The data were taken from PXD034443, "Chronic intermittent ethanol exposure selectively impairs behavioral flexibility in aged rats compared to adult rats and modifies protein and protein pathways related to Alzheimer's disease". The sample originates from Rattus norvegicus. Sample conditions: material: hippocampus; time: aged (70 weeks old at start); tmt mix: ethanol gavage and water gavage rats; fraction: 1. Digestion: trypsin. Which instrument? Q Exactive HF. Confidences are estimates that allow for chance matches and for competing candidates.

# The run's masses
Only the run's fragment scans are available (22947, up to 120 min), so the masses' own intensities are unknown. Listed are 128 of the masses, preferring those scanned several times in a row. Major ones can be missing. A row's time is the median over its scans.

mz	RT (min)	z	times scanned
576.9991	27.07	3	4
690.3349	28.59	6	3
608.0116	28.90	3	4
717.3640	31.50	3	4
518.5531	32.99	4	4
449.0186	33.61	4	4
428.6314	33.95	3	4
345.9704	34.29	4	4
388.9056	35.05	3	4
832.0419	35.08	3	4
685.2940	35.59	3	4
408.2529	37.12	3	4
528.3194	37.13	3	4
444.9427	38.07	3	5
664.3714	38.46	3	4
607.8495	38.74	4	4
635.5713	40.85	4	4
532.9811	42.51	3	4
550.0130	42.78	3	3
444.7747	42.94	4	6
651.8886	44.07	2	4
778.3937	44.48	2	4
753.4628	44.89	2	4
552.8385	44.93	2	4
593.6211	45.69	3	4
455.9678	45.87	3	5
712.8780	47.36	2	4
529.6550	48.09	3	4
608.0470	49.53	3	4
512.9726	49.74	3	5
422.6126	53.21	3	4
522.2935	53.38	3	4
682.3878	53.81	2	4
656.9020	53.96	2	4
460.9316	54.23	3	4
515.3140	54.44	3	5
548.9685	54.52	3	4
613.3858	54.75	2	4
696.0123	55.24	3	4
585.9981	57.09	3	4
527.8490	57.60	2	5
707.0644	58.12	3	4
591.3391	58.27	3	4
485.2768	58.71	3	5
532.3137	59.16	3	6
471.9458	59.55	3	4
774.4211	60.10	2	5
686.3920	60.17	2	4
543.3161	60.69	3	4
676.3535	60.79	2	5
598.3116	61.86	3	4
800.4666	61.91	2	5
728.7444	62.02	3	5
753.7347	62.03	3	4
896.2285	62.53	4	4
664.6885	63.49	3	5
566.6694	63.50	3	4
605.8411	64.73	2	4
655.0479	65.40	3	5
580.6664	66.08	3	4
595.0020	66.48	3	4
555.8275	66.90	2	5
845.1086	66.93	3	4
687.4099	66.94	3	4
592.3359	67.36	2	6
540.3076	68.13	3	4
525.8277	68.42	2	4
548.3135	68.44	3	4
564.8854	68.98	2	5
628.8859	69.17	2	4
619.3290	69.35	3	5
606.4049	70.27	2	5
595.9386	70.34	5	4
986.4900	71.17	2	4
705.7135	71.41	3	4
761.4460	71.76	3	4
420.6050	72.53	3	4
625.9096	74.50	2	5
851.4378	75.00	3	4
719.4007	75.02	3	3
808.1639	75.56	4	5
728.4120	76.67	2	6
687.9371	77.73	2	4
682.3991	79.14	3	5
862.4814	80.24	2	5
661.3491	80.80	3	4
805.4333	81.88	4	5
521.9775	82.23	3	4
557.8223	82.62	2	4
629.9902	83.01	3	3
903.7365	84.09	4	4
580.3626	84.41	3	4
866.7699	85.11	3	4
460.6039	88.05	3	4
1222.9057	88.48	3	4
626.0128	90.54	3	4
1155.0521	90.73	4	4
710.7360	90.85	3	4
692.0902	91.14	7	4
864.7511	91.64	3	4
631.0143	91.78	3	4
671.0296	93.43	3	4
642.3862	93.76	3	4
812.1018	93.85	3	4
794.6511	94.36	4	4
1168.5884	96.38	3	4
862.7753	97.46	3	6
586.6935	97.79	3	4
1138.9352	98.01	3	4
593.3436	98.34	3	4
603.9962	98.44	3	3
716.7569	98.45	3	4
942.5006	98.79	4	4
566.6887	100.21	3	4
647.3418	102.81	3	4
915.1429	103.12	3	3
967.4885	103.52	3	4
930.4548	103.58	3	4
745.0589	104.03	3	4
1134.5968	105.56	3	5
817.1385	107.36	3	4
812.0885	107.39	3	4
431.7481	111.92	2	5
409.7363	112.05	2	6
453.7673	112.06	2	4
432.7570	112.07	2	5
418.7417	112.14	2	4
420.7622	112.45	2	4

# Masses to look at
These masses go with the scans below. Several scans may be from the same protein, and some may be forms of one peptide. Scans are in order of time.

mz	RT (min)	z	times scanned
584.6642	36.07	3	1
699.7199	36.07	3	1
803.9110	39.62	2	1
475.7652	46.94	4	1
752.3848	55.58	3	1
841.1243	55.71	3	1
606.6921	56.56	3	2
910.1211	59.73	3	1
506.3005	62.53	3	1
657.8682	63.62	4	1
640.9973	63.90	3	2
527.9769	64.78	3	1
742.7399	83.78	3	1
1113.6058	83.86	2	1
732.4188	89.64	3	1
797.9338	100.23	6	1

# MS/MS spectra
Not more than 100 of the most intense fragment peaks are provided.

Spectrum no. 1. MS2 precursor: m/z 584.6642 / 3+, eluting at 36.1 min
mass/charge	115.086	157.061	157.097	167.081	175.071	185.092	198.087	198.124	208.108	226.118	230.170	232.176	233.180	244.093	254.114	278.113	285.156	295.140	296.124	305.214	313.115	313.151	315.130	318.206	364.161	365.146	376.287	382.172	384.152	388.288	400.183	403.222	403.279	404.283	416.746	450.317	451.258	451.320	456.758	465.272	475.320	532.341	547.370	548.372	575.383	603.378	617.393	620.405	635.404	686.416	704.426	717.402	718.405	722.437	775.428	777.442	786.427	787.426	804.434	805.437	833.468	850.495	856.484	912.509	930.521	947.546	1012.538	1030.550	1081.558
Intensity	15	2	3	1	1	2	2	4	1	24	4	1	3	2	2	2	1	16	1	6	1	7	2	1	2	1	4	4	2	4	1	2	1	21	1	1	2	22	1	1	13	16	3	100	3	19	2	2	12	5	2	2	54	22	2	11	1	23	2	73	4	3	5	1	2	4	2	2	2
Proposed sequence: [+304.2071]-VAGADSPQSSPK[+304.2071] - confident, 99%
Protein: Isoleucine--tRNA ligase, mitochondrial (Iars2, A0A0G2K261)
Peak assignments: 157.061 int SS-H2O | 157.097 int SP-CO | 167.081 int SP-H2O | 175.071 int SS | 185.092 int SP | 198.124 int PQ-CO | 226.118 int PQ | 244.093 int GAD | 295.140 int SPQ-H2O | 305.214 intact tag | 313.151 int SPQ | 315.130 int AGAD | 318.206 y3^2 | 376.287 a1 | 400.183 int SPQS | 404.283 b1 | 416.746 y5-H2O^2 | 451.320 y1 | 465.272 y6-H2O^2 | 475.320 b2 | 532.341 b3 | 548.372 y2 | 575.383 a4 | 603.378 b4 | 617.393 y3-H2O | 635.404 y3 | 704.426 y4-H2O | 718.405 b5 | 722.437 y4 | 777.442 a6 | 787.426 b6-H2O | 805.437 b6 | 833.468 y5-NH3 | 850.495 y5 | 930.521 y6-NH3 | 947.546 y6 | 1012.538 b8-H2O | 1030.550 b8

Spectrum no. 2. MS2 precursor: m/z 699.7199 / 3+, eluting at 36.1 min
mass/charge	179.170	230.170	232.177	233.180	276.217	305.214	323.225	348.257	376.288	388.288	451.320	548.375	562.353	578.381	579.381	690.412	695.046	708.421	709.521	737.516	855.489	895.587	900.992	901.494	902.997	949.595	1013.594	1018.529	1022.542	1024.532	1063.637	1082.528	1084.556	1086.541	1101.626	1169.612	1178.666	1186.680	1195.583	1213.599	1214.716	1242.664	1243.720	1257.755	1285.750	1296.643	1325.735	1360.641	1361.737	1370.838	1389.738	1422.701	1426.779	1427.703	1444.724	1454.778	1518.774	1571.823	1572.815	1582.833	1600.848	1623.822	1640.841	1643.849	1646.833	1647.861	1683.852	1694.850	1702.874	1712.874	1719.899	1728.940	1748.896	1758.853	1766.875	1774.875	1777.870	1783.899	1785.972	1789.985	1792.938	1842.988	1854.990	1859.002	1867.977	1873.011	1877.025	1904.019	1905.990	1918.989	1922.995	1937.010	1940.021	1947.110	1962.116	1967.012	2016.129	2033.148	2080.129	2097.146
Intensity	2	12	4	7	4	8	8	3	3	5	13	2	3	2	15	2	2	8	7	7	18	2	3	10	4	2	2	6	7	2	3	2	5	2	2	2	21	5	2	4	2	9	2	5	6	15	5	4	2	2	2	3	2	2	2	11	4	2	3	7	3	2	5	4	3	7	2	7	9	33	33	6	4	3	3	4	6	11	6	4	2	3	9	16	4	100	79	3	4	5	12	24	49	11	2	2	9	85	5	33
Proposed sequence: [+304.2071]-K[+304.2071]M[+15.9949]ENDFEQK[+304.2071] - probable, 90%
Protein: Protein diaphanous homolog 1 (Diaph1, F1M775)
Peak assignments: 305.214 intact tag | 451.320 y1 | 562.353 y2-NH3 | 579.381 y2 | 690.412 y3-H2O | 708.421 y3 | 709.521 a1 | 737.516 b1 | 855.489 y4 | 949.595 b3-CH4SO | 1013.594 b3 | 1063.637 b4-CH4SO | 1084.556 y6 | 1178.666 b5-CH4SO | 1195.583 y7-H2O | 1213.599 y7 | 1242.664 b5 | 1296.643 y8-CH4SO | 1325.735 b6-CH4SO | 1360.641 y8 | 1361.737 a6 | 1389.738 b6 | 1454.778 b7-CH4SO | 1518.774 b7 | 1582.833 b8-CH4SO | 1646.833 b8 | 2097.146 parent

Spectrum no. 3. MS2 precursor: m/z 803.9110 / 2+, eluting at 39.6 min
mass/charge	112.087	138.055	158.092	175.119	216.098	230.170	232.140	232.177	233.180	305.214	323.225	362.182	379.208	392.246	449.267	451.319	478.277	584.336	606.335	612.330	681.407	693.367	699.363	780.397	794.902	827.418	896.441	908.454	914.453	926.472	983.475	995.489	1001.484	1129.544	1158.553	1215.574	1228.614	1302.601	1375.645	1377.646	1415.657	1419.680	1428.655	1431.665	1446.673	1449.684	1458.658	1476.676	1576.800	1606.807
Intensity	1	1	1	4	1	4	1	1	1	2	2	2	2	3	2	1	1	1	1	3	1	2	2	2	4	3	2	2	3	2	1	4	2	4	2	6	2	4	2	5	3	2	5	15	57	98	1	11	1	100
Proposed sequence: [+304.2071]-SGYSQSSQVFGR - confident, 99%
Protein: Neurofilament light polypeptide (Nefl, P19527)
Peak assignments: 112.087 Imm-R-NH3 | 158.092 y1-NH3 | 175.119 y1 | 232.140 y2 | 305.214 intact tag | 362.182 y3-NH3 | 379.208 y3 | 392.246 b1 | 449.267 b2 | 478.277 y4 | 584.336 a3 | 606.335 y5 | 612.330 b3 | 693.367 y6 | 699.363 b4 | 780.397 y7 | 794.902 parent-H2O^2 | 827.418 b5 | 896.441 b6-H2O | 908.454 y8 | 914.453 b6 | 983.475 b7-H2O | 995.489 y9 | 1001.484 b7 | 1129.544 b8 | 1158.553 y10 | 1215.574 y11 | 1228.614 b9 | 1606.807 parent

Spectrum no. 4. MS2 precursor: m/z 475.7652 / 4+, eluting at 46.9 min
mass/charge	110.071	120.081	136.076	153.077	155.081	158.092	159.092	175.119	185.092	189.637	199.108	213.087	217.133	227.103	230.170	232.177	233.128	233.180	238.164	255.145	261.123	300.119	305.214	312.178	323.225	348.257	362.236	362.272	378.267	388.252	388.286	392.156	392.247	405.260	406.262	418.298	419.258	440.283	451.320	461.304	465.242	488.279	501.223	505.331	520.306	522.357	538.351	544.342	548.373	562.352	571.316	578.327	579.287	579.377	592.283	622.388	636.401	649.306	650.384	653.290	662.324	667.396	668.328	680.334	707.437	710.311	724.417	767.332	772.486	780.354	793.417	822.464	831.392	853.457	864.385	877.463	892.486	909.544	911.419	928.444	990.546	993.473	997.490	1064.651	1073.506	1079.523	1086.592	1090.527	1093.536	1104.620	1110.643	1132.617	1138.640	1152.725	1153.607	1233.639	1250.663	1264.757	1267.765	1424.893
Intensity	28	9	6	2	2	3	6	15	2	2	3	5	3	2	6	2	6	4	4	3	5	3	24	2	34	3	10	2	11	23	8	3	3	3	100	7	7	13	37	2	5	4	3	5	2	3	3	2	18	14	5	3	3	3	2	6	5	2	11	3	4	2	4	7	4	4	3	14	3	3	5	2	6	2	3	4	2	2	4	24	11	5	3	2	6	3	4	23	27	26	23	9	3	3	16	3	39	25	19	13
Proposed sequence: [+304.2071]-NC[+57.0215]TIVSPDAGGAK[+304.2071] at M+2 - probable, 90%
Protein: Ribose-phosphate pyrophosphokinase 1 (Prps1, P60892)
Peak assignments: 305.214 intact tag | 419.258 b1 | 451.320 y1 | 505.331 y2-NH3 | 522.357 y2 | 562.352 y3-NH3 | 579.287 b2 | 579.377 y3 | 636.401 y4 | 662.324 b3-H2O | 680.334 b3 | 707.437 y5 | 793.417 b4 | 822.464 y6 | 892.486 b5

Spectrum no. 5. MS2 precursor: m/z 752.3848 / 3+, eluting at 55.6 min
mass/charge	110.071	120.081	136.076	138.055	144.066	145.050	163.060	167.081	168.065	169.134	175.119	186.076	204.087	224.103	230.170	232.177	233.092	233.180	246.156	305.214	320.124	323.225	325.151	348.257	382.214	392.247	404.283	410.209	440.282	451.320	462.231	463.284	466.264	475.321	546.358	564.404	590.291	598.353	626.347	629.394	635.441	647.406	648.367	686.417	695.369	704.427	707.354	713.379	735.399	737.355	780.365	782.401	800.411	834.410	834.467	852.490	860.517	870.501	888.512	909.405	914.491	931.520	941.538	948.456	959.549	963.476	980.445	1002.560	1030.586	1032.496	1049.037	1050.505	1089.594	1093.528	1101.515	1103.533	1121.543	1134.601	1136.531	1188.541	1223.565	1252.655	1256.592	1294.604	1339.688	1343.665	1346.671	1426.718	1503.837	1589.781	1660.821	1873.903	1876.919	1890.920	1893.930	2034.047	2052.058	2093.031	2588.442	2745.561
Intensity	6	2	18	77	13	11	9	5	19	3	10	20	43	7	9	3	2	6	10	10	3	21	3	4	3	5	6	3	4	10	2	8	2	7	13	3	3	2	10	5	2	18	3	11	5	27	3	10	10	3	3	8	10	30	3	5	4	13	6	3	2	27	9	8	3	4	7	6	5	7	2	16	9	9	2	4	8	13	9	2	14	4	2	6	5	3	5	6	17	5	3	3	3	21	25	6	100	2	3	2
Proposed sequence: [+304.2071]-SAYSSYSAPVSSSLSVR, carrying O-linked sugar of composition HexNAc1 (+203.079 Da) at an undetermined site - probable, 90%
Protein: Neurofilament light polypeptide (Nefl, P19527)
Peak assignments: 136.076 Imm-Y | 138.055 HexNAc fragment oxonium | 144.066 HexNAc fragment oxonium | 168.065 HexNAc-2H2O oxonium | 175.119 y1 | 186.076 HexNAc-H2O oxonium | 204.087 HexNAc oxonium | 305.214 intact tag | 392.247 b1 | 463.284 b2 | 466.264 y9^2 | 598.353 a3 | 626.347 b3 | 648.367 y6 | 695.369 b4-H2O | 713.379 b4 | 735.399 y7 | 782.401 b5-H2O | 800.411 b5 | 834.467 y8 | 914.491 y9-NH3 | 931.520 y9 | 963.476 b6 | 1002.560 y10 | 1032.496 b7-H2O | 1050.505 b7 | 1089.594 y11 | 1103.533 b8-H2O | 1121.543 b8 | 1252.655 y12 | 1339.688 y13 | 1426.718 y14 | 1589.781 y15 | 1660.821 y16 | 2052.058 Y0

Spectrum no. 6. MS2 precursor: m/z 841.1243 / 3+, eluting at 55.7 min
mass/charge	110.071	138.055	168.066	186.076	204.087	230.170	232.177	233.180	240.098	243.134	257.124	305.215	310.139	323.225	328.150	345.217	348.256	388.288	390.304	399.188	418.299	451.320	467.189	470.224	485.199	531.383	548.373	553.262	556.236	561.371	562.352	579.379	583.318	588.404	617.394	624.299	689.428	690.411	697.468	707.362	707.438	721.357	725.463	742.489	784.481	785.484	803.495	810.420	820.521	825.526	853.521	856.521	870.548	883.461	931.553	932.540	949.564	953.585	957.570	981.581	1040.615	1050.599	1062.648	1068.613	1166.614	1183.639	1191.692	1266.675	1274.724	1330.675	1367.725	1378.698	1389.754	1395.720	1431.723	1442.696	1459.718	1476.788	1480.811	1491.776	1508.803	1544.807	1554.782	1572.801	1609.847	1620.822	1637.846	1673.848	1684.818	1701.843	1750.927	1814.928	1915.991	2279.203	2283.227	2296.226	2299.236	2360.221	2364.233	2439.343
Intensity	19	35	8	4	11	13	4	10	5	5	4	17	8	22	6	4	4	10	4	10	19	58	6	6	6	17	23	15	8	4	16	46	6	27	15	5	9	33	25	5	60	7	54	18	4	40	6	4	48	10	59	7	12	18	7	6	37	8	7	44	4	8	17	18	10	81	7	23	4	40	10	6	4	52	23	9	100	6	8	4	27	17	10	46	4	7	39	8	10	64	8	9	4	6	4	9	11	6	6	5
Proposed sequence: [+304.2071]-LLGHQQSDM[+15.9949]ELEIQQK[+304.2071] - confident, 99%
Protein: Isoleucine--tRNA ligase, mitochondrial (Iars2, A0A0G2K261)
Peak assignments: 110.071 Imm-H | 243.134 int EL | 257.124 int QQ | 305.215 intact tag | 390.304 a1 | 418.299 b1 | 451.320 y1 | 531.383 b2 | 561.371 y2-H2O | 562.352 y2-NH3 | 579.379 y2 | 583.318 b8-H2O^2 | 588.404 b3 | 689.428 y3-H2O | 690.411 y3-NH3 | 697.468 a4 | 707.438 y3 | 721.357 b10-H2O^2 | 725.463 b4 | 803.495 y4-NH3 | 820.521 y4 | 825.526 a5 | 853.521 b5 | 931.553 y5-H2O | 932.540 y5-NH3 | 949.564 y5 | 953.585 a6 | 981.581 b6 | 1040.615 a7 | 1050.599 b7-H2O | 1062.648 y6 | 1068.613 b7 | 1166.614 b8-NH3 | 1183.639 b8 | 1191.692 y7 | 1266.675 b9-CH4SO | 1274.724 y8-CH4SO | 1330.675 b9 | 1389.754 y9-CH4SO | 1395.720 b10-CH4SO | 1431.723 a10 | 1442.696 b10-NH3 | 1459.718 b10 | 1476.788 y10-CH4SO | 1508.803 b11-CH4SO | 1544.807 a11 | 1554.782 b11-H2O | 1572.801 b11 | 1637.846 b12-CH4SO | 1673.848 a12 | 1684.818 b12-NH3 | 1701.843 b12 | 1750.927 b13-CH4SO | 1814.928 b13

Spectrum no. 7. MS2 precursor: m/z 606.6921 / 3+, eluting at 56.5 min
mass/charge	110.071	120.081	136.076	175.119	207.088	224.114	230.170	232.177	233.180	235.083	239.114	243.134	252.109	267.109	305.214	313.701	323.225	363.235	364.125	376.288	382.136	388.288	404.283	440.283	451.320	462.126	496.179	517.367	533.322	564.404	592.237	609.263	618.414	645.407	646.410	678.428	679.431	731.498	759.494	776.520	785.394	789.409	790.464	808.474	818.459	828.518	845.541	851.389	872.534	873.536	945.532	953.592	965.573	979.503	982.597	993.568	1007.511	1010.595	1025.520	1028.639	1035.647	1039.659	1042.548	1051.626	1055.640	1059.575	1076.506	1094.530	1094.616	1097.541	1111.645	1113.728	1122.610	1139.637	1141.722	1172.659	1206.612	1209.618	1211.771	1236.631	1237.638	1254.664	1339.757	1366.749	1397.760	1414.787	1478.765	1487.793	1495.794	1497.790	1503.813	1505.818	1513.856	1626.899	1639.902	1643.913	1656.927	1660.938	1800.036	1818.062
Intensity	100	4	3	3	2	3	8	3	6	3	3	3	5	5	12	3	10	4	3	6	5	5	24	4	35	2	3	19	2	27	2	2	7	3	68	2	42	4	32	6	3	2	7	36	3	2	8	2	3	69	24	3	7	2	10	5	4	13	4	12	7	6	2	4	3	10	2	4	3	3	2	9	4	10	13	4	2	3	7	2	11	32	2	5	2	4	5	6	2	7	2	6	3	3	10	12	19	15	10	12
Proposed sequence: [+304.2071]-VIEGPTHSELK[+304.2071] - unlikely, 35%
Protein: RCG24494 (rCG_24494, A6KJ94), if the peptide is right
Peak assignments: 110.071 Imm-H | 305.214 intact tag | 376.288 a1 | 404.283 b1 | 451.320 y1 | 517.367 b2 | 564.404 y2 | 618.414 a3 | 646.410 b3 | 1172.659 y8 | 1254.664 b9 | 1397.760 y10-NH3 | 1414.787 y10 | 1818.062 parent

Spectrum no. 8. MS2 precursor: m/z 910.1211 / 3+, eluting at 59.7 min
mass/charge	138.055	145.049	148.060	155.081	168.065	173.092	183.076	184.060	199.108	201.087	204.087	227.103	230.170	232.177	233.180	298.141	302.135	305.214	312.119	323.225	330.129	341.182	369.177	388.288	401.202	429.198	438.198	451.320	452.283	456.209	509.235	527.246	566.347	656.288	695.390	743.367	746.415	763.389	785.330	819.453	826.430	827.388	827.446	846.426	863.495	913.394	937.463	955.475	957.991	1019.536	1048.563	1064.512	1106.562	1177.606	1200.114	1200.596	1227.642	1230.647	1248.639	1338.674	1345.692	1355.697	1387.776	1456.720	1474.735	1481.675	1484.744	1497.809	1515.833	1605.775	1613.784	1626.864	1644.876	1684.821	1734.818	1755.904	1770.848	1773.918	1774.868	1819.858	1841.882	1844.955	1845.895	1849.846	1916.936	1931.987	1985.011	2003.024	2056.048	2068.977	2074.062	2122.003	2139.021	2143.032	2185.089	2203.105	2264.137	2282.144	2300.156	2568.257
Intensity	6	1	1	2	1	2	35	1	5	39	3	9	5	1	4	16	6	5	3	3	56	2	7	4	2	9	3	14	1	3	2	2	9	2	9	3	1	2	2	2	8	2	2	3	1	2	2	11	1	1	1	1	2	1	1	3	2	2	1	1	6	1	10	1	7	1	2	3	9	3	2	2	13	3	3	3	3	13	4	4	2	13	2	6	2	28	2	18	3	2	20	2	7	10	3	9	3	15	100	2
Proposed sequence: [+42.0106]-SAEVPEAASAEEQK[+304.2071]EMEDK[+304.2071] - confident, 99%
Protein: cAMP-regulated phosphoprotein 19 (Arpp19, Q712U5)
Peak assignments: 173.092 a2 | 183.076 b2-H2O | 199.108 int PE-CO | 201.087 b2 | 227.103 int PE | 298.141 int PEA | 302.135 a3 | 305.214 intact tag | 312.119 b3-H2O | 330.129 b3 | 369.177 int PEAA | 401.202 a4 | 429.198 b4 | 451.320 y1 | 456.209 int PEAAS | 527.246 int PEAASA | 566.347 y2 | 695.390 y3 | 819.453 int EEQK[+304.2071] | 826.430 y4 | 937.463 y5-H2O | 955.475 y5 | 957.991 y11-NH3^2 | 1200.114 y16^2 | 1387.776 y6 | 1497.809 y7-H2O | 1515.833 y7 | 1626.864 y8-H2O | 1644.876 y8 | 1773.918 y9 | 1844.955 y10 | 1931.987 y11 | 1985.011 y12-H2O | 2003.024 y12 | 2056.048 y13-H2O | 2074.062 y13 | 2185.089 y14-H2O | 2203.105 y14 | 2282.144 y15-H2O | 2300.156 y15

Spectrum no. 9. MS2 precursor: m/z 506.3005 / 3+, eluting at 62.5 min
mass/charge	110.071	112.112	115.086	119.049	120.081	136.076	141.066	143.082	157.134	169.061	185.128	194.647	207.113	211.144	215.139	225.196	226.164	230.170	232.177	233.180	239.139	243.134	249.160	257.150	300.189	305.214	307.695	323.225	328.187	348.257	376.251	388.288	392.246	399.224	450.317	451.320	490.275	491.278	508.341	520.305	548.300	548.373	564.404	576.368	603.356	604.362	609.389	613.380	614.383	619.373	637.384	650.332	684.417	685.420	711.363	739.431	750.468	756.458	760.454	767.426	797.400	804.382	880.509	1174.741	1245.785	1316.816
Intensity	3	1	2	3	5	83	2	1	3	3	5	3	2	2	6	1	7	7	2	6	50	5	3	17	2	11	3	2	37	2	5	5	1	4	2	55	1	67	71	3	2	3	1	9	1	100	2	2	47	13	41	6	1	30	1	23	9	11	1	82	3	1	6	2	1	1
Proposed sequence: [+304.2071]-ADLYLEGK[+304.2071] - confident, 99%
Protein: Isoleucine--tRNA ligase, mitochondrial (Iars2, A0A0G2K261)
Peak assignments: 136.076 Imm-Y | 215.139 int LE-CO | 226.164 y1^2 | 243.134 int LE | 305.214 intact tag | 348.257 a1 | 376.251 b1 | 451.320 y1 | 491.278 b2 | 508.341 y2 | 576.368 a3 | 604.362 b3 | 619.373 y3-H2O | 637.384 y3 | 739.431 a4 | 750.468 y4 | 767.426 b4 | 880.509 b5

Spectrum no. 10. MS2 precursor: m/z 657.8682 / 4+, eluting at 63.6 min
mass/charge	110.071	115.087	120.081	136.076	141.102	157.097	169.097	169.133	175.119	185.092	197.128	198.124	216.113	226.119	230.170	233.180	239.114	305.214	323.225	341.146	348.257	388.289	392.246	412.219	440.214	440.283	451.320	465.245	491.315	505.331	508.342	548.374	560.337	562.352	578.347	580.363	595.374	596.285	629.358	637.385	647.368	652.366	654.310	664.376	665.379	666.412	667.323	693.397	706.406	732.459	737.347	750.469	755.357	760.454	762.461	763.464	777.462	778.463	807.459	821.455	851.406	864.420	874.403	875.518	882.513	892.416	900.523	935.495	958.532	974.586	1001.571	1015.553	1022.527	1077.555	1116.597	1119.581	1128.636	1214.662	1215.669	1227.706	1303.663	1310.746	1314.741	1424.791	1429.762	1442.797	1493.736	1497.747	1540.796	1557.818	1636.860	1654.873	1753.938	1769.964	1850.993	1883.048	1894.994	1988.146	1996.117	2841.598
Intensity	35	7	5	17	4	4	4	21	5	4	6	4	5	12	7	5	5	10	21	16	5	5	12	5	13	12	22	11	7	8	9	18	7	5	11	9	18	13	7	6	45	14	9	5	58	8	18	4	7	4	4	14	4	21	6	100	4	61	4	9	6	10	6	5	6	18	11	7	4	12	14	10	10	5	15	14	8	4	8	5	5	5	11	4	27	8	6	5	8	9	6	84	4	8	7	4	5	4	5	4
Proposed sequence: [+304.2071]-SVSSIPVPQDVVDTHPASGK[+304.2071] - confident, 99%
Protein: Autophagy-related protein 16-1 (Atg16l1, A0A0G2K9U6)
Peak assignments: 110.071 Imm-H | 141.102 int PA-CO | 169.097 int PA | 169.133 int PV-CO | 197.128 int PV | 198.124 int PQ-CO | 226.119 int PQ | 239.114 int TH | 305.214 intact tag | 341.146 int PQD | 392.246 b1 | 440.214 int VPQD | 451.320 y1 | 491.315 b2 | 508.342 y2 | 560.337 b3-H2O | 578.347 b3 | 595.374 y3 | 637.385 a4 | 647.368 b4-H2O | 654.310 int PQDVVD | 665.379 b4 | 666.412 y4 | 750.469 a5 | 760.454 b5-H2O | 763.464 y5 | 778.463 b5 | 875.518 b6 | 882.513 y6-H2O | 900.523 y6 | 974.586 b7 | 1001.571 y7 | 1116.597 y8 | 1215.669 y9 | 1429.762 y11 | 1540.796 y12-NH3 | 1557.818 y12 | 1636.860 y13-H2O | 1654.873 y13 | 1753.938 y14 | 1850.993 y15

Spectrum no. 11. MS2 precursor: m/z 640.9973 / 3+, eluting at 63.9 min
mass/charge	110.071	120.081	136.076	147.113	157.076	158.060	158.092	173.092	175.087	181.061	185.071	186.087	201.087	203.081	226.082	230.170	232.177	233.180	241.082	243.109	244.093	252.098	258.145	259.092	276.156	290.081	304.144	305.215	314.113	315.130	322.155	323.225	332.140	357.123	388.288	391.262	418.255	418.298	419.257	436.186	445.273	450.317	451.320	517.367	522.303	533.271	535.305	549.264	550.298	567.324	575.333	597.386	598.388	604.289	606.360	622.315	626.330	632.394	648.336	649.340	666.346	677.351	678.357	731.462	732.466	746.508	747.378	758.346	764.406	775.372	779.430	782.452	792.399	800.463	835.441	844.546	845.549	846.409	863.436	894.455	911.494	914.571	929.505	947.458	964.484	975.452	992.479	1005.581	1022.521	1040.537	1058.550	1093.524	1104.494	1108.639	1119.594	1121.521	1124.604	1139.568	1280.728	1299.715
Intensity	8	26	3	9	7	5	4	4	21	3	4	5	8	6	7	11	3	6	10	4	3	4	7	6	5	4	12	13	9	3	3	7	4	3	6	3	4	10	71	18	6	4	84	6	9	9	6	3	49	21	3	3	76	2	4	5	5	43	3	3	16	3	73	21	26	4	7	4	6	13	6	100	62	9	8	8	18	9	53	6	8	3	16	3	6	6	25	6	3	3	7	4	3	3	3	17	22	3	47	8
Proposed sequence: [+304.2071]-NMQNAEEW[+15.9949]FK[+304.2071] - probable, 90%
Protein: Neurofilament light polypeptide (Nefl, P19527)
Peak assignments: 120.081 Imm-F | 158.092 int NA-CO | 173.092 int AE-CO | 186.087 int NA | 201.087 int AE | 241.082 int EE-H2O | 243.109 int QN | 259.092 int EE | 305.215 intact tag | 315.130 int NAE | 391.262 a1 | 419.257 b1 | 451.320 y1 | 522.303 a2 | 533.271 b2-NH3 | 550.298 b2 | 598.388 y2 | 622.315 y7^2 | 678.357 b3 | 764.406 a4 | 775.372 b4-NH3 | 782.452 y3-H2O | 792.399 b4 | 800.463 y3 | 835.441 a5 | 846.409 b5-NH3 | 863.436 b5 | 911.494 y4-H2O | 929.505 y4 | 964.484 a6 | 975.452 b6-NH3 | 992.479 b6 | 1040.537 y5-H2O | 1058.550 y5 | 1093.524 a7 | 1104.494 b7-NH3 | 1121.521 b7

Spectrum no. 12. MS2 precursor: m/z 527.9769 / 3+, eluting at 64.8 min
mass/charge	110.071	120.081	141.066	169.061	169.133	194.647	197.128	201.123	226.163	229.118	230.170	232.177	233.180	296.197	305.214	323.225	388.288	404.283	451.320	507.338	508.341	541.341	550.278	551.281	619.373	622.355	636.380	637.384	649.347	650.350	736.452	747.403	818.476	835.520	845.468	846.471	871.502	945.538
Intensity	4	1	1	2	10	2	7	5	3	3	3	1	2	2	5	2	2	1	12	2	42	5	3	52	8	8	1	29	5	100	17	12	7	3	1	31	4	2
Proposed sequence: [+304.2071]-MDVPVVEGK[+304.2071] - confident, 99%
Protein: Putative monooxygenase p33MONOX (P33monox, Q5U2R6)
Peak assignments: 169.133 int VP-CO | 197.128 int VP | 201.123 int VE-CO | 226.163 y1^2 | 229.118 int VE | 296.197 int VPV | 305.214 intact tag | 451.320 y1 | 508.341 y2 | 551.281 b2 | 619.373 y3-H2O | 622.355 a3 | 637.384 y3 | 650.350 b3 | 736.452 y4 | 747.403 b4 | 818.476 a5 | 835.520 y5 | 846.471 b5 | 945.538 b6

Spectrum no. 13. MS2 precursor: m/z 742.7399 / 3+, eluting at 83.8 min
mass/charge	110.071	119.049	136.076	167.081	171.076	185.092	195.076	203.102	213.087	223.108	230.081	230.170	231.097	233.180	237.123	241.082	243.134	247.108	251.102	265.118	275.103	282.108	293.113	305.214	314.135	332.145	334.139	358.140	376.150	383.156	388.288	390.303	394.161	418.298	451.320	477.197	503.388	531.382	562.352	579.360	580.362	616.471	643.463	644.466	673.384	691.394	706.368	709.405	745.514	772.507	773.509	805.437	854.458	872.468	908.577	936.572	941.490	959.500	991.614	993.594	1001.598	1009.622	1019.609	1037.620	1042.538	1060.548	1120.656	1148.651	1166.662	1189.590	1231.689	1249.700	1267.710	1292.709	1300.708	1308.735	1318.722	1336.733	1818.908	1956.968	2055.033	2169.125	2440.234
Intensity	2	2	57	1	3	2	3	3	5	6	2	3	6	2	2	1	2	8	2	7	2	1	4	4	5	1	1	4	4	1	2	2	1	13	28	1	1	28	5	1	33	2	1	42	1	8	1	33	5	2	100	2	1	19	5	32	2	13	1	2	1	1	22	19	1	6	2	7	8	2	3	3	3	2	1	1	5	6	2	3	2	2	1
Proposed sequence: [+304.2071]-LLLEYTETSYEEK[+304.2071] - confident, 99%
Protein: Glutathione S-transferase (Gstm6, F7F2N4)
Peak assignments: 136.076 Imm-Y | 203.102 int TE-CO | 213.087 int TE-H2O | 223.108 int SY-CO | 231.097 int TE | 237.123 int YT-CO | 243.134 int LE | 247.108 int YT-H2O | 251.102 int SY | 265.118 int YT | 275.103 int EY-H2O | 293.113 int EY | 305.214 intact tag | 314.135 int TET-H2O | 332.145 int TET | 376.150 int EYT-H2O | 390.303 a1 | 394.161 int EYT | 418.298 b1 | 451.320 y1 | 503.388 a2 | 531.382 b2 | 562.352 y2-H2O | 580.362 y2 | 616.471 a3 | 644.466 b3 | 691.394 y3-H2O | 709.405 y3 | 745.514 a4 | 773.509 b4 | 854.458 y4-H2O | 872.468 y4 | 908.577 a5 | 936.572 b5 | 941.490 y5-H2O | 959.500 y5 | 1009.622 a6 | 1019.609 b6-H2O | 1037.620 b6 | 1042.538 y6-H2O | 1060.548 y6 | 1148.651 b7-H2O | 1166.662 b7 | 1189.590 y7 | 1249.700 b8-H2O | 1267.710 b8 | 1336.733 b9-H2O

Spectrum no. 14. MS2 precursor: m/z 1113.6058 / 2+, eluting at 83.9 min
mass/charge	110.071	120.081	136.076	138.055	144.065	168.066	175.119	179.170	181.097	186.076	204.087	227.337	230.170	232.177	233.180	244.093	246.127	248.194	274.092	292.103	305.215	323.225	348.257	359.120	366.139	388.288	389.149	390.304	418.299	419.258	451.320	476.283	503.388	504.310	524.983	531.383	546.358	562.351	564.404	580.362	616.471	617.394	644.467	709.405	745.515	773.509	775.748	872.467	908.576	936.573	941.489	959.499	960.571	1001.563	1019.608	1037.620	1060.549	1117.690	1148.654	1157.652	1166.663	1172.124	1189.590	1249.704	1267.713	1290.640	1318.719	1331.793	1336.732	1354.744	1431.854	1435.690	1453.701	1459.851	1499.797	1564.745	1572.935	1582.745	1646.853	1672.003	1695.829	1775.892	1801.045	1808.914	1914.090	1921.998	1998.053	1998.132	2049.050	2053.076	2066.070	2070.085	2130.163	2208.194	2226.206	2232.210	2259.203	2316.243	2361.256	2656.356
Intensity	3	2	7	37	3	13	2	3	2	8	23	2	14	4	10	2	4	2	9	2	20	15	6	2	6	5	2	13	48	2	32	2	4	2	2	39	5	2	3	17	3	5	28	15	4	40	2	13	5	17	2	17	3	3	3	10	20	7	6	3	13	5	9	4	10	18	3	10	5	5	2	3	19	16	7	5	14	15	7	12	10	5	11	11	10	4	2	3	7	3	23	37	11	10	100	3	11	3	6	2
The same neutral mass as scan 13, in a different charge state and at about the same time. Shared peaks include scan 13's b8, y1, y2, y3, y4, y5, y6 and y7.
Proposed sequence: [+304.2071]-LLLEYTETSYEEK[+304.2071] - confident, 99%
Protein: Glutathione S-transferase (Gstm6, F7F2N4)
Peak assignments: 136.076 Imm-Y | 305.215 intact tag | 390.304 a1 | 418.299 b1 | 451.320 y1 | 503.388 a2 | 531.383 b2 | 562.351 y2-H2O | 580.362 y2 | 616.471 a3 | 644.467 b3 | 709.405 y3 | 745.515 a4 | 773.509 b4 | 872.467 y4 | 908.576 a5 | 936.573 b5 | 941.489 y5-H2O | 959.499 y5 | 1019.608 b6-H2O | 1037.620 b6 | 1060.549 y6 | 1148.654 b7-H2O | 1166.663 b7 | 1189.590 y7 | 1249.704 b8-H2O | 1267.713 b8 | 1290.640 y8 | 1336.732 b9-H2O | 1354.744 b9 | 1435.690 y9-H2O | 1453.701 y9 | 1499.797 b10-H2O | 1564.745 y10-H2O | 1582.745 y10 | 1646.853 b11 | 1695.829 y11 | 1775.892 b12 | 1808.914 y12 | 2226.206 parent

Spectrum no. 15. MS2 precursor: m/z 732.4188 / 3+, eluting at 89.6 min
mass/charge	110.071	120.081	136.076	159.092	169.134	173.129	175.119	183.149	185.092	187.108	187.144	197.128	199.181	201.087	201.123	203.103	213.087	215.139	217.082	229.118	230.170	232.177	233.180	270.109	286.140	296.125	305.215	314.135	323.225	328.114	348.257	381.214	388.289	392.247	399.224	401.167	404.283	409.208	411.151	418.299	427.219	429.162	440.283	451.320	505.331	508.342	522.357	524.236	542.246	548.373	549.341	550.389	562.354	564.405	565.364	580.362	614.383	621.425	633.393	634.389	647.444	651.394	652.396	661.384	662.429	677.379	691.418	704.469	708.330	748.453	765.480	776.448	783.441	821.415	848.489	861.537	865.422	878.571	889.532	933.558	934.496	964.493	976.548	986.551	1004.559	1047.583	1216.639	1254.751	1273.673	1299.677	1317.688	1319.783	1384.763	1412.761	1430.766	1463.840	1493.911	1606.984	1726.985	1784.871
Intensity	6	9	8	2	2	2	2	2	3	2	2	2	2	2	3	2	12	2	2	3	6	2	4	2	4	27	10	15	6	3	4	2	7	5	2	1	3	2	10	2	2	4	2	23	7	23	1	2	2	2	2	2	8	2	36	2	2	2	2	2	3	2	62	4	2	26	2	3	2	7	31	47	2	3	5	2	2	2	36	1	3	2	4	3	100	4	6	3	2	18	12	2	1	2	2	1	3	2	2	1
Proposed sequence: [+304.2071]-SLGN[+0.9840]VIDPDTIISGGK[+304.2071] - confident, 99%
Protein: Isoleucine--tRNA ligase, mitochondrial (Iars2, A0A0G2K261)
Peak assignments: 173.129 int IS-CO | 185.092 int DP-CO | 187.144 int TI-CO | 197.128 int TI-H2O | 201.123 int IS | 213.087 int DP | 215.139 int TI | 217.082 int DT | 229.118 int ID | 286.140 int LGN[+0.9840] | 296.125 int PDT-H2O | 305.215 intact tag | 314.135 int PDT | 328.114 int DPD | 392.247 b1 | 427.219 int PDTI | 429.162 int DPDT | 451.320 y1 | 505.331 b2 | 508.342 y2 | 562.354 b3 | 565.364 y3 | 634.389 y4-H2O | 652.396 y4 | 677.379 b4 | 748.453 y5-NH3 | 765.480 y5 | 776.448 b5 | 861.537 y6-NH3 | 878.571 y6 | 889.532 b6 | 986.551 b7-H2O | 1004.559 b7 | 1216.639 b9 | 1299.677 b10-H2O | 1317.688 b10 | 1412.761 b11-H2O | 1430.766 b11

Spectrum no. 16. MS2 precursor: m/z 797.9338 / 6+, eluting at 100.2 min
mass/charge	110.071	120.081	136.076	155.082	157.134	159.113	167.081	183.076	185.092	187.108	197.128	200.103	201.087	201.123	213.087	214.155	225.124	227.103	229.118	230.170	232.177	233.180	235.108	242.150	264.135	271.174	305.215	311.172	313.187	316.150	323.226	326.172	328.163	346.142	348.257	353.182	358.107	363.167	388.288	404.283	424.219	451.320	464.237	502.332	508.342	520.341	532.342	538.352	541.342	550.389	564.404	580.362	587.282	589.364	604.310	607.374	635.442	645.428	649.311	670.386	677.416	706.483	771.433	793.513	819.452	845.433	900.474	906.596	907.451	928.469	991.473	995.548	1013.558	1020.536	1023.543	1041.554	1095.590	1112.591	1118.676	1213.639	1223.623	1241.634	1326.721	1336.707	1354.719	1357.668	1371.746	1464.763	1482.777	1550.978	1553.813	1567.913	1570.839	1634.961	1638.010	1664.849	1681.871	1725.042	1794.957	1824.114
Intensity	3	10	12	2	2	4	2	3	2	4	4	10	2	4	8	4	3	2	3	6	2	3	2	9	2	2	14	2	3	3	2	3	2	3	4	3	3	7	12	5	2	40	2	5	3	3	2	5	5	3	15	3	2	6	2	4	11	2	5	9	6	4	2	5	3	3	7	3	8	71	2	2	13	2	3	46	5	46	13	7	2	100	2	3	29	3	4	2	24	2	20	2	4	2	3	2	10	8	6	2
Proposed sequence: [+304.2071]-VHEEEIAELQAQIQYAQISVEMDVSSK[+304.2071]PDLSAALK[+304.2071] - confident, 99%
Protein: Neurofilament light polypeptide (Nefl, P19527)
Peak assignments: 110.071 Imm-H | 136.076 Imm-Y | 159.113 int SV-CO | 183.076 int AE-H2O | 185.092 int PD-CO | 187.108 int SV | 200.103 int QA | 201.087 int AE | 201.123 int IS | 213.087 int PD | 214.155 int LQ-CO | 229.118 int VE | 235.108 int YA | 242.150 int LQ | 271.174 b2^2 | 305.215 intact tag | 313.187 int LQA | 316.150 int SVE | 326.172 int PDL | 328.163 int QAQ | 346.142 int MDV | 363.167 int QYA | 404.283 b1 | 451.320 y1 | 502.332 int SK[+304.2071]-H2O | 520.341 int SK[+304.2071] | 541.342 b2 | 564.404 y2 | 589.364 int SSK[+304.2071]-H2O | 607.374 int SSK[+304.2071] | 635.442 y3 | 670.386 b3 | 706.483 y4 | 793.513 y5 | 900.474 a5 | 906.596 y6 | 928.469 b5 | 1013.558 a6 | 1023.543 b6-H2O | 1041.554 b6 | 1112.591 b7 | 1118.676 y8 | 1213.639 a8 | 1223.623 b8-H2O | 1241.634 b8 | 1326.721 a9 | 1336.707 b9-H2O | 1354.719 b9 | 1371.746 y32^3 | 1464.763 b10-H2O | 1482.777 b10 | 1550.978 y9 | 1553.813 b11 | 1638.010 y10 | 1664.849 b12-NH3 | 1681.871 b12 | 1725.042 y11 | 1794.957 b13 | 1824.114 y12

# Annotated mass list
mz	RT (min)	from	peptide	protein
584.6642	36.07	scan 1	[+304.2071]-VAGADSPQSSPK[+304.2071]	Iars2
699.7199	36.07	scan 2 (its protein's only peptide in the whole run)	[+304.2071]-K[+304.2071]M[+15.9949]ENDFEQK[+304.2071]	Diaph1 (rests on one peptide)
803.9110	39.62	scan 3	[+304.2071]-SGYSQSSQVFGR	Nefl
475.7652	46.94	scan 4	[+304.2071]-NC[+57.0215]TIVSPDAGGAK[+304.2071] at M+2	Prps1
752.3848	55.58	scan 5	[+304.2071]-SAYSSYSAPVSSSLSVR with O-linked sugar of composition HexNAc1 (+203.079 Da); the site is not settled	Nefl
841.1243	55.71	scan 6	[+304.2071]-LLGHQQSDM[+15.9949]ELEIQQK[+304.2071]	Iars2
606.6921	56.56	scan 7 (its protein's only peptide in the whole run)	[+304.2071]-VIEGPTHSELK[+304.2071] (only a guess)	RCG24494 (A6KJ94), if the peptide is right (rests on one peptide)
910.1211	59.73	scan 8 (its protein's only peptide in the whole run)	[+42.0106]-SAEVPEAASAEEQK[+304.2071]EMEDK[+304.2071]	Arpp19 (rests on one peptide)
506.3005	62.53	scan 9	[+304.2071]-ADLYLEGK[+304.2071]	Iars2
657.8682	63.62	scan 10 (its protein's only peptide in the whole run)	[+304.2071]-SVSSIPVPQDVVDTHPASGK[+304.2071]	Atg16l1 (rests on one peptide)
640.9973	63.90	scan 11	[+304.2071]-NMQNAEEW[+15.9949]FK[+304.2071]	Nefl
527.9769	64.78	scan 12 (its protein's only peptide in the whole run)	[+304.2071]-MDVPVVEGK[+304.2071]	P33monox (rests on one peptide)
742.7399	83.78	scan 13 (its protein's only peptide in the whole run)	[+304.2071]-LLLEYTETSYEEK[+304.2071]	Gstm6 (rests on one peptide)
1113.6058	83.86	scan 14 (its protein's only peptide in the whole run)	[+304.2071]-LLLEYTETSYEEK[+304.2071]	Gstm6 (rests on one peptide)
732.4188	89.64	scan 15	[+304.2071]-SLGN[+0.9840]VIDPDTIISGGK[+304.2071]	Iars2
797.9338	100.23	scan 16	[+304.2071]-VHEEEIAELQAQIQYAQISVEMDVSSK[+304.2071]PDLSAALK[+304.2071]	Nefl

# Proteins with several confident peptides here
- Scans 1, 6, 9 and 15: 4 peptides of Isoleucine--tRNA ligase, mitochondrial (Iars2, A0A0G2K261). These scans cover residues 45-56, 75-90, 618-625 and 668-683 of its 986 residues.
- Scans 3, 5, 11 and 16: 4 peptides of Neurofilament light polypeptide (Nefl, P19527). These scans cover residues 38-54, 226-260, 273-282 and 411-422 of its 542 residues.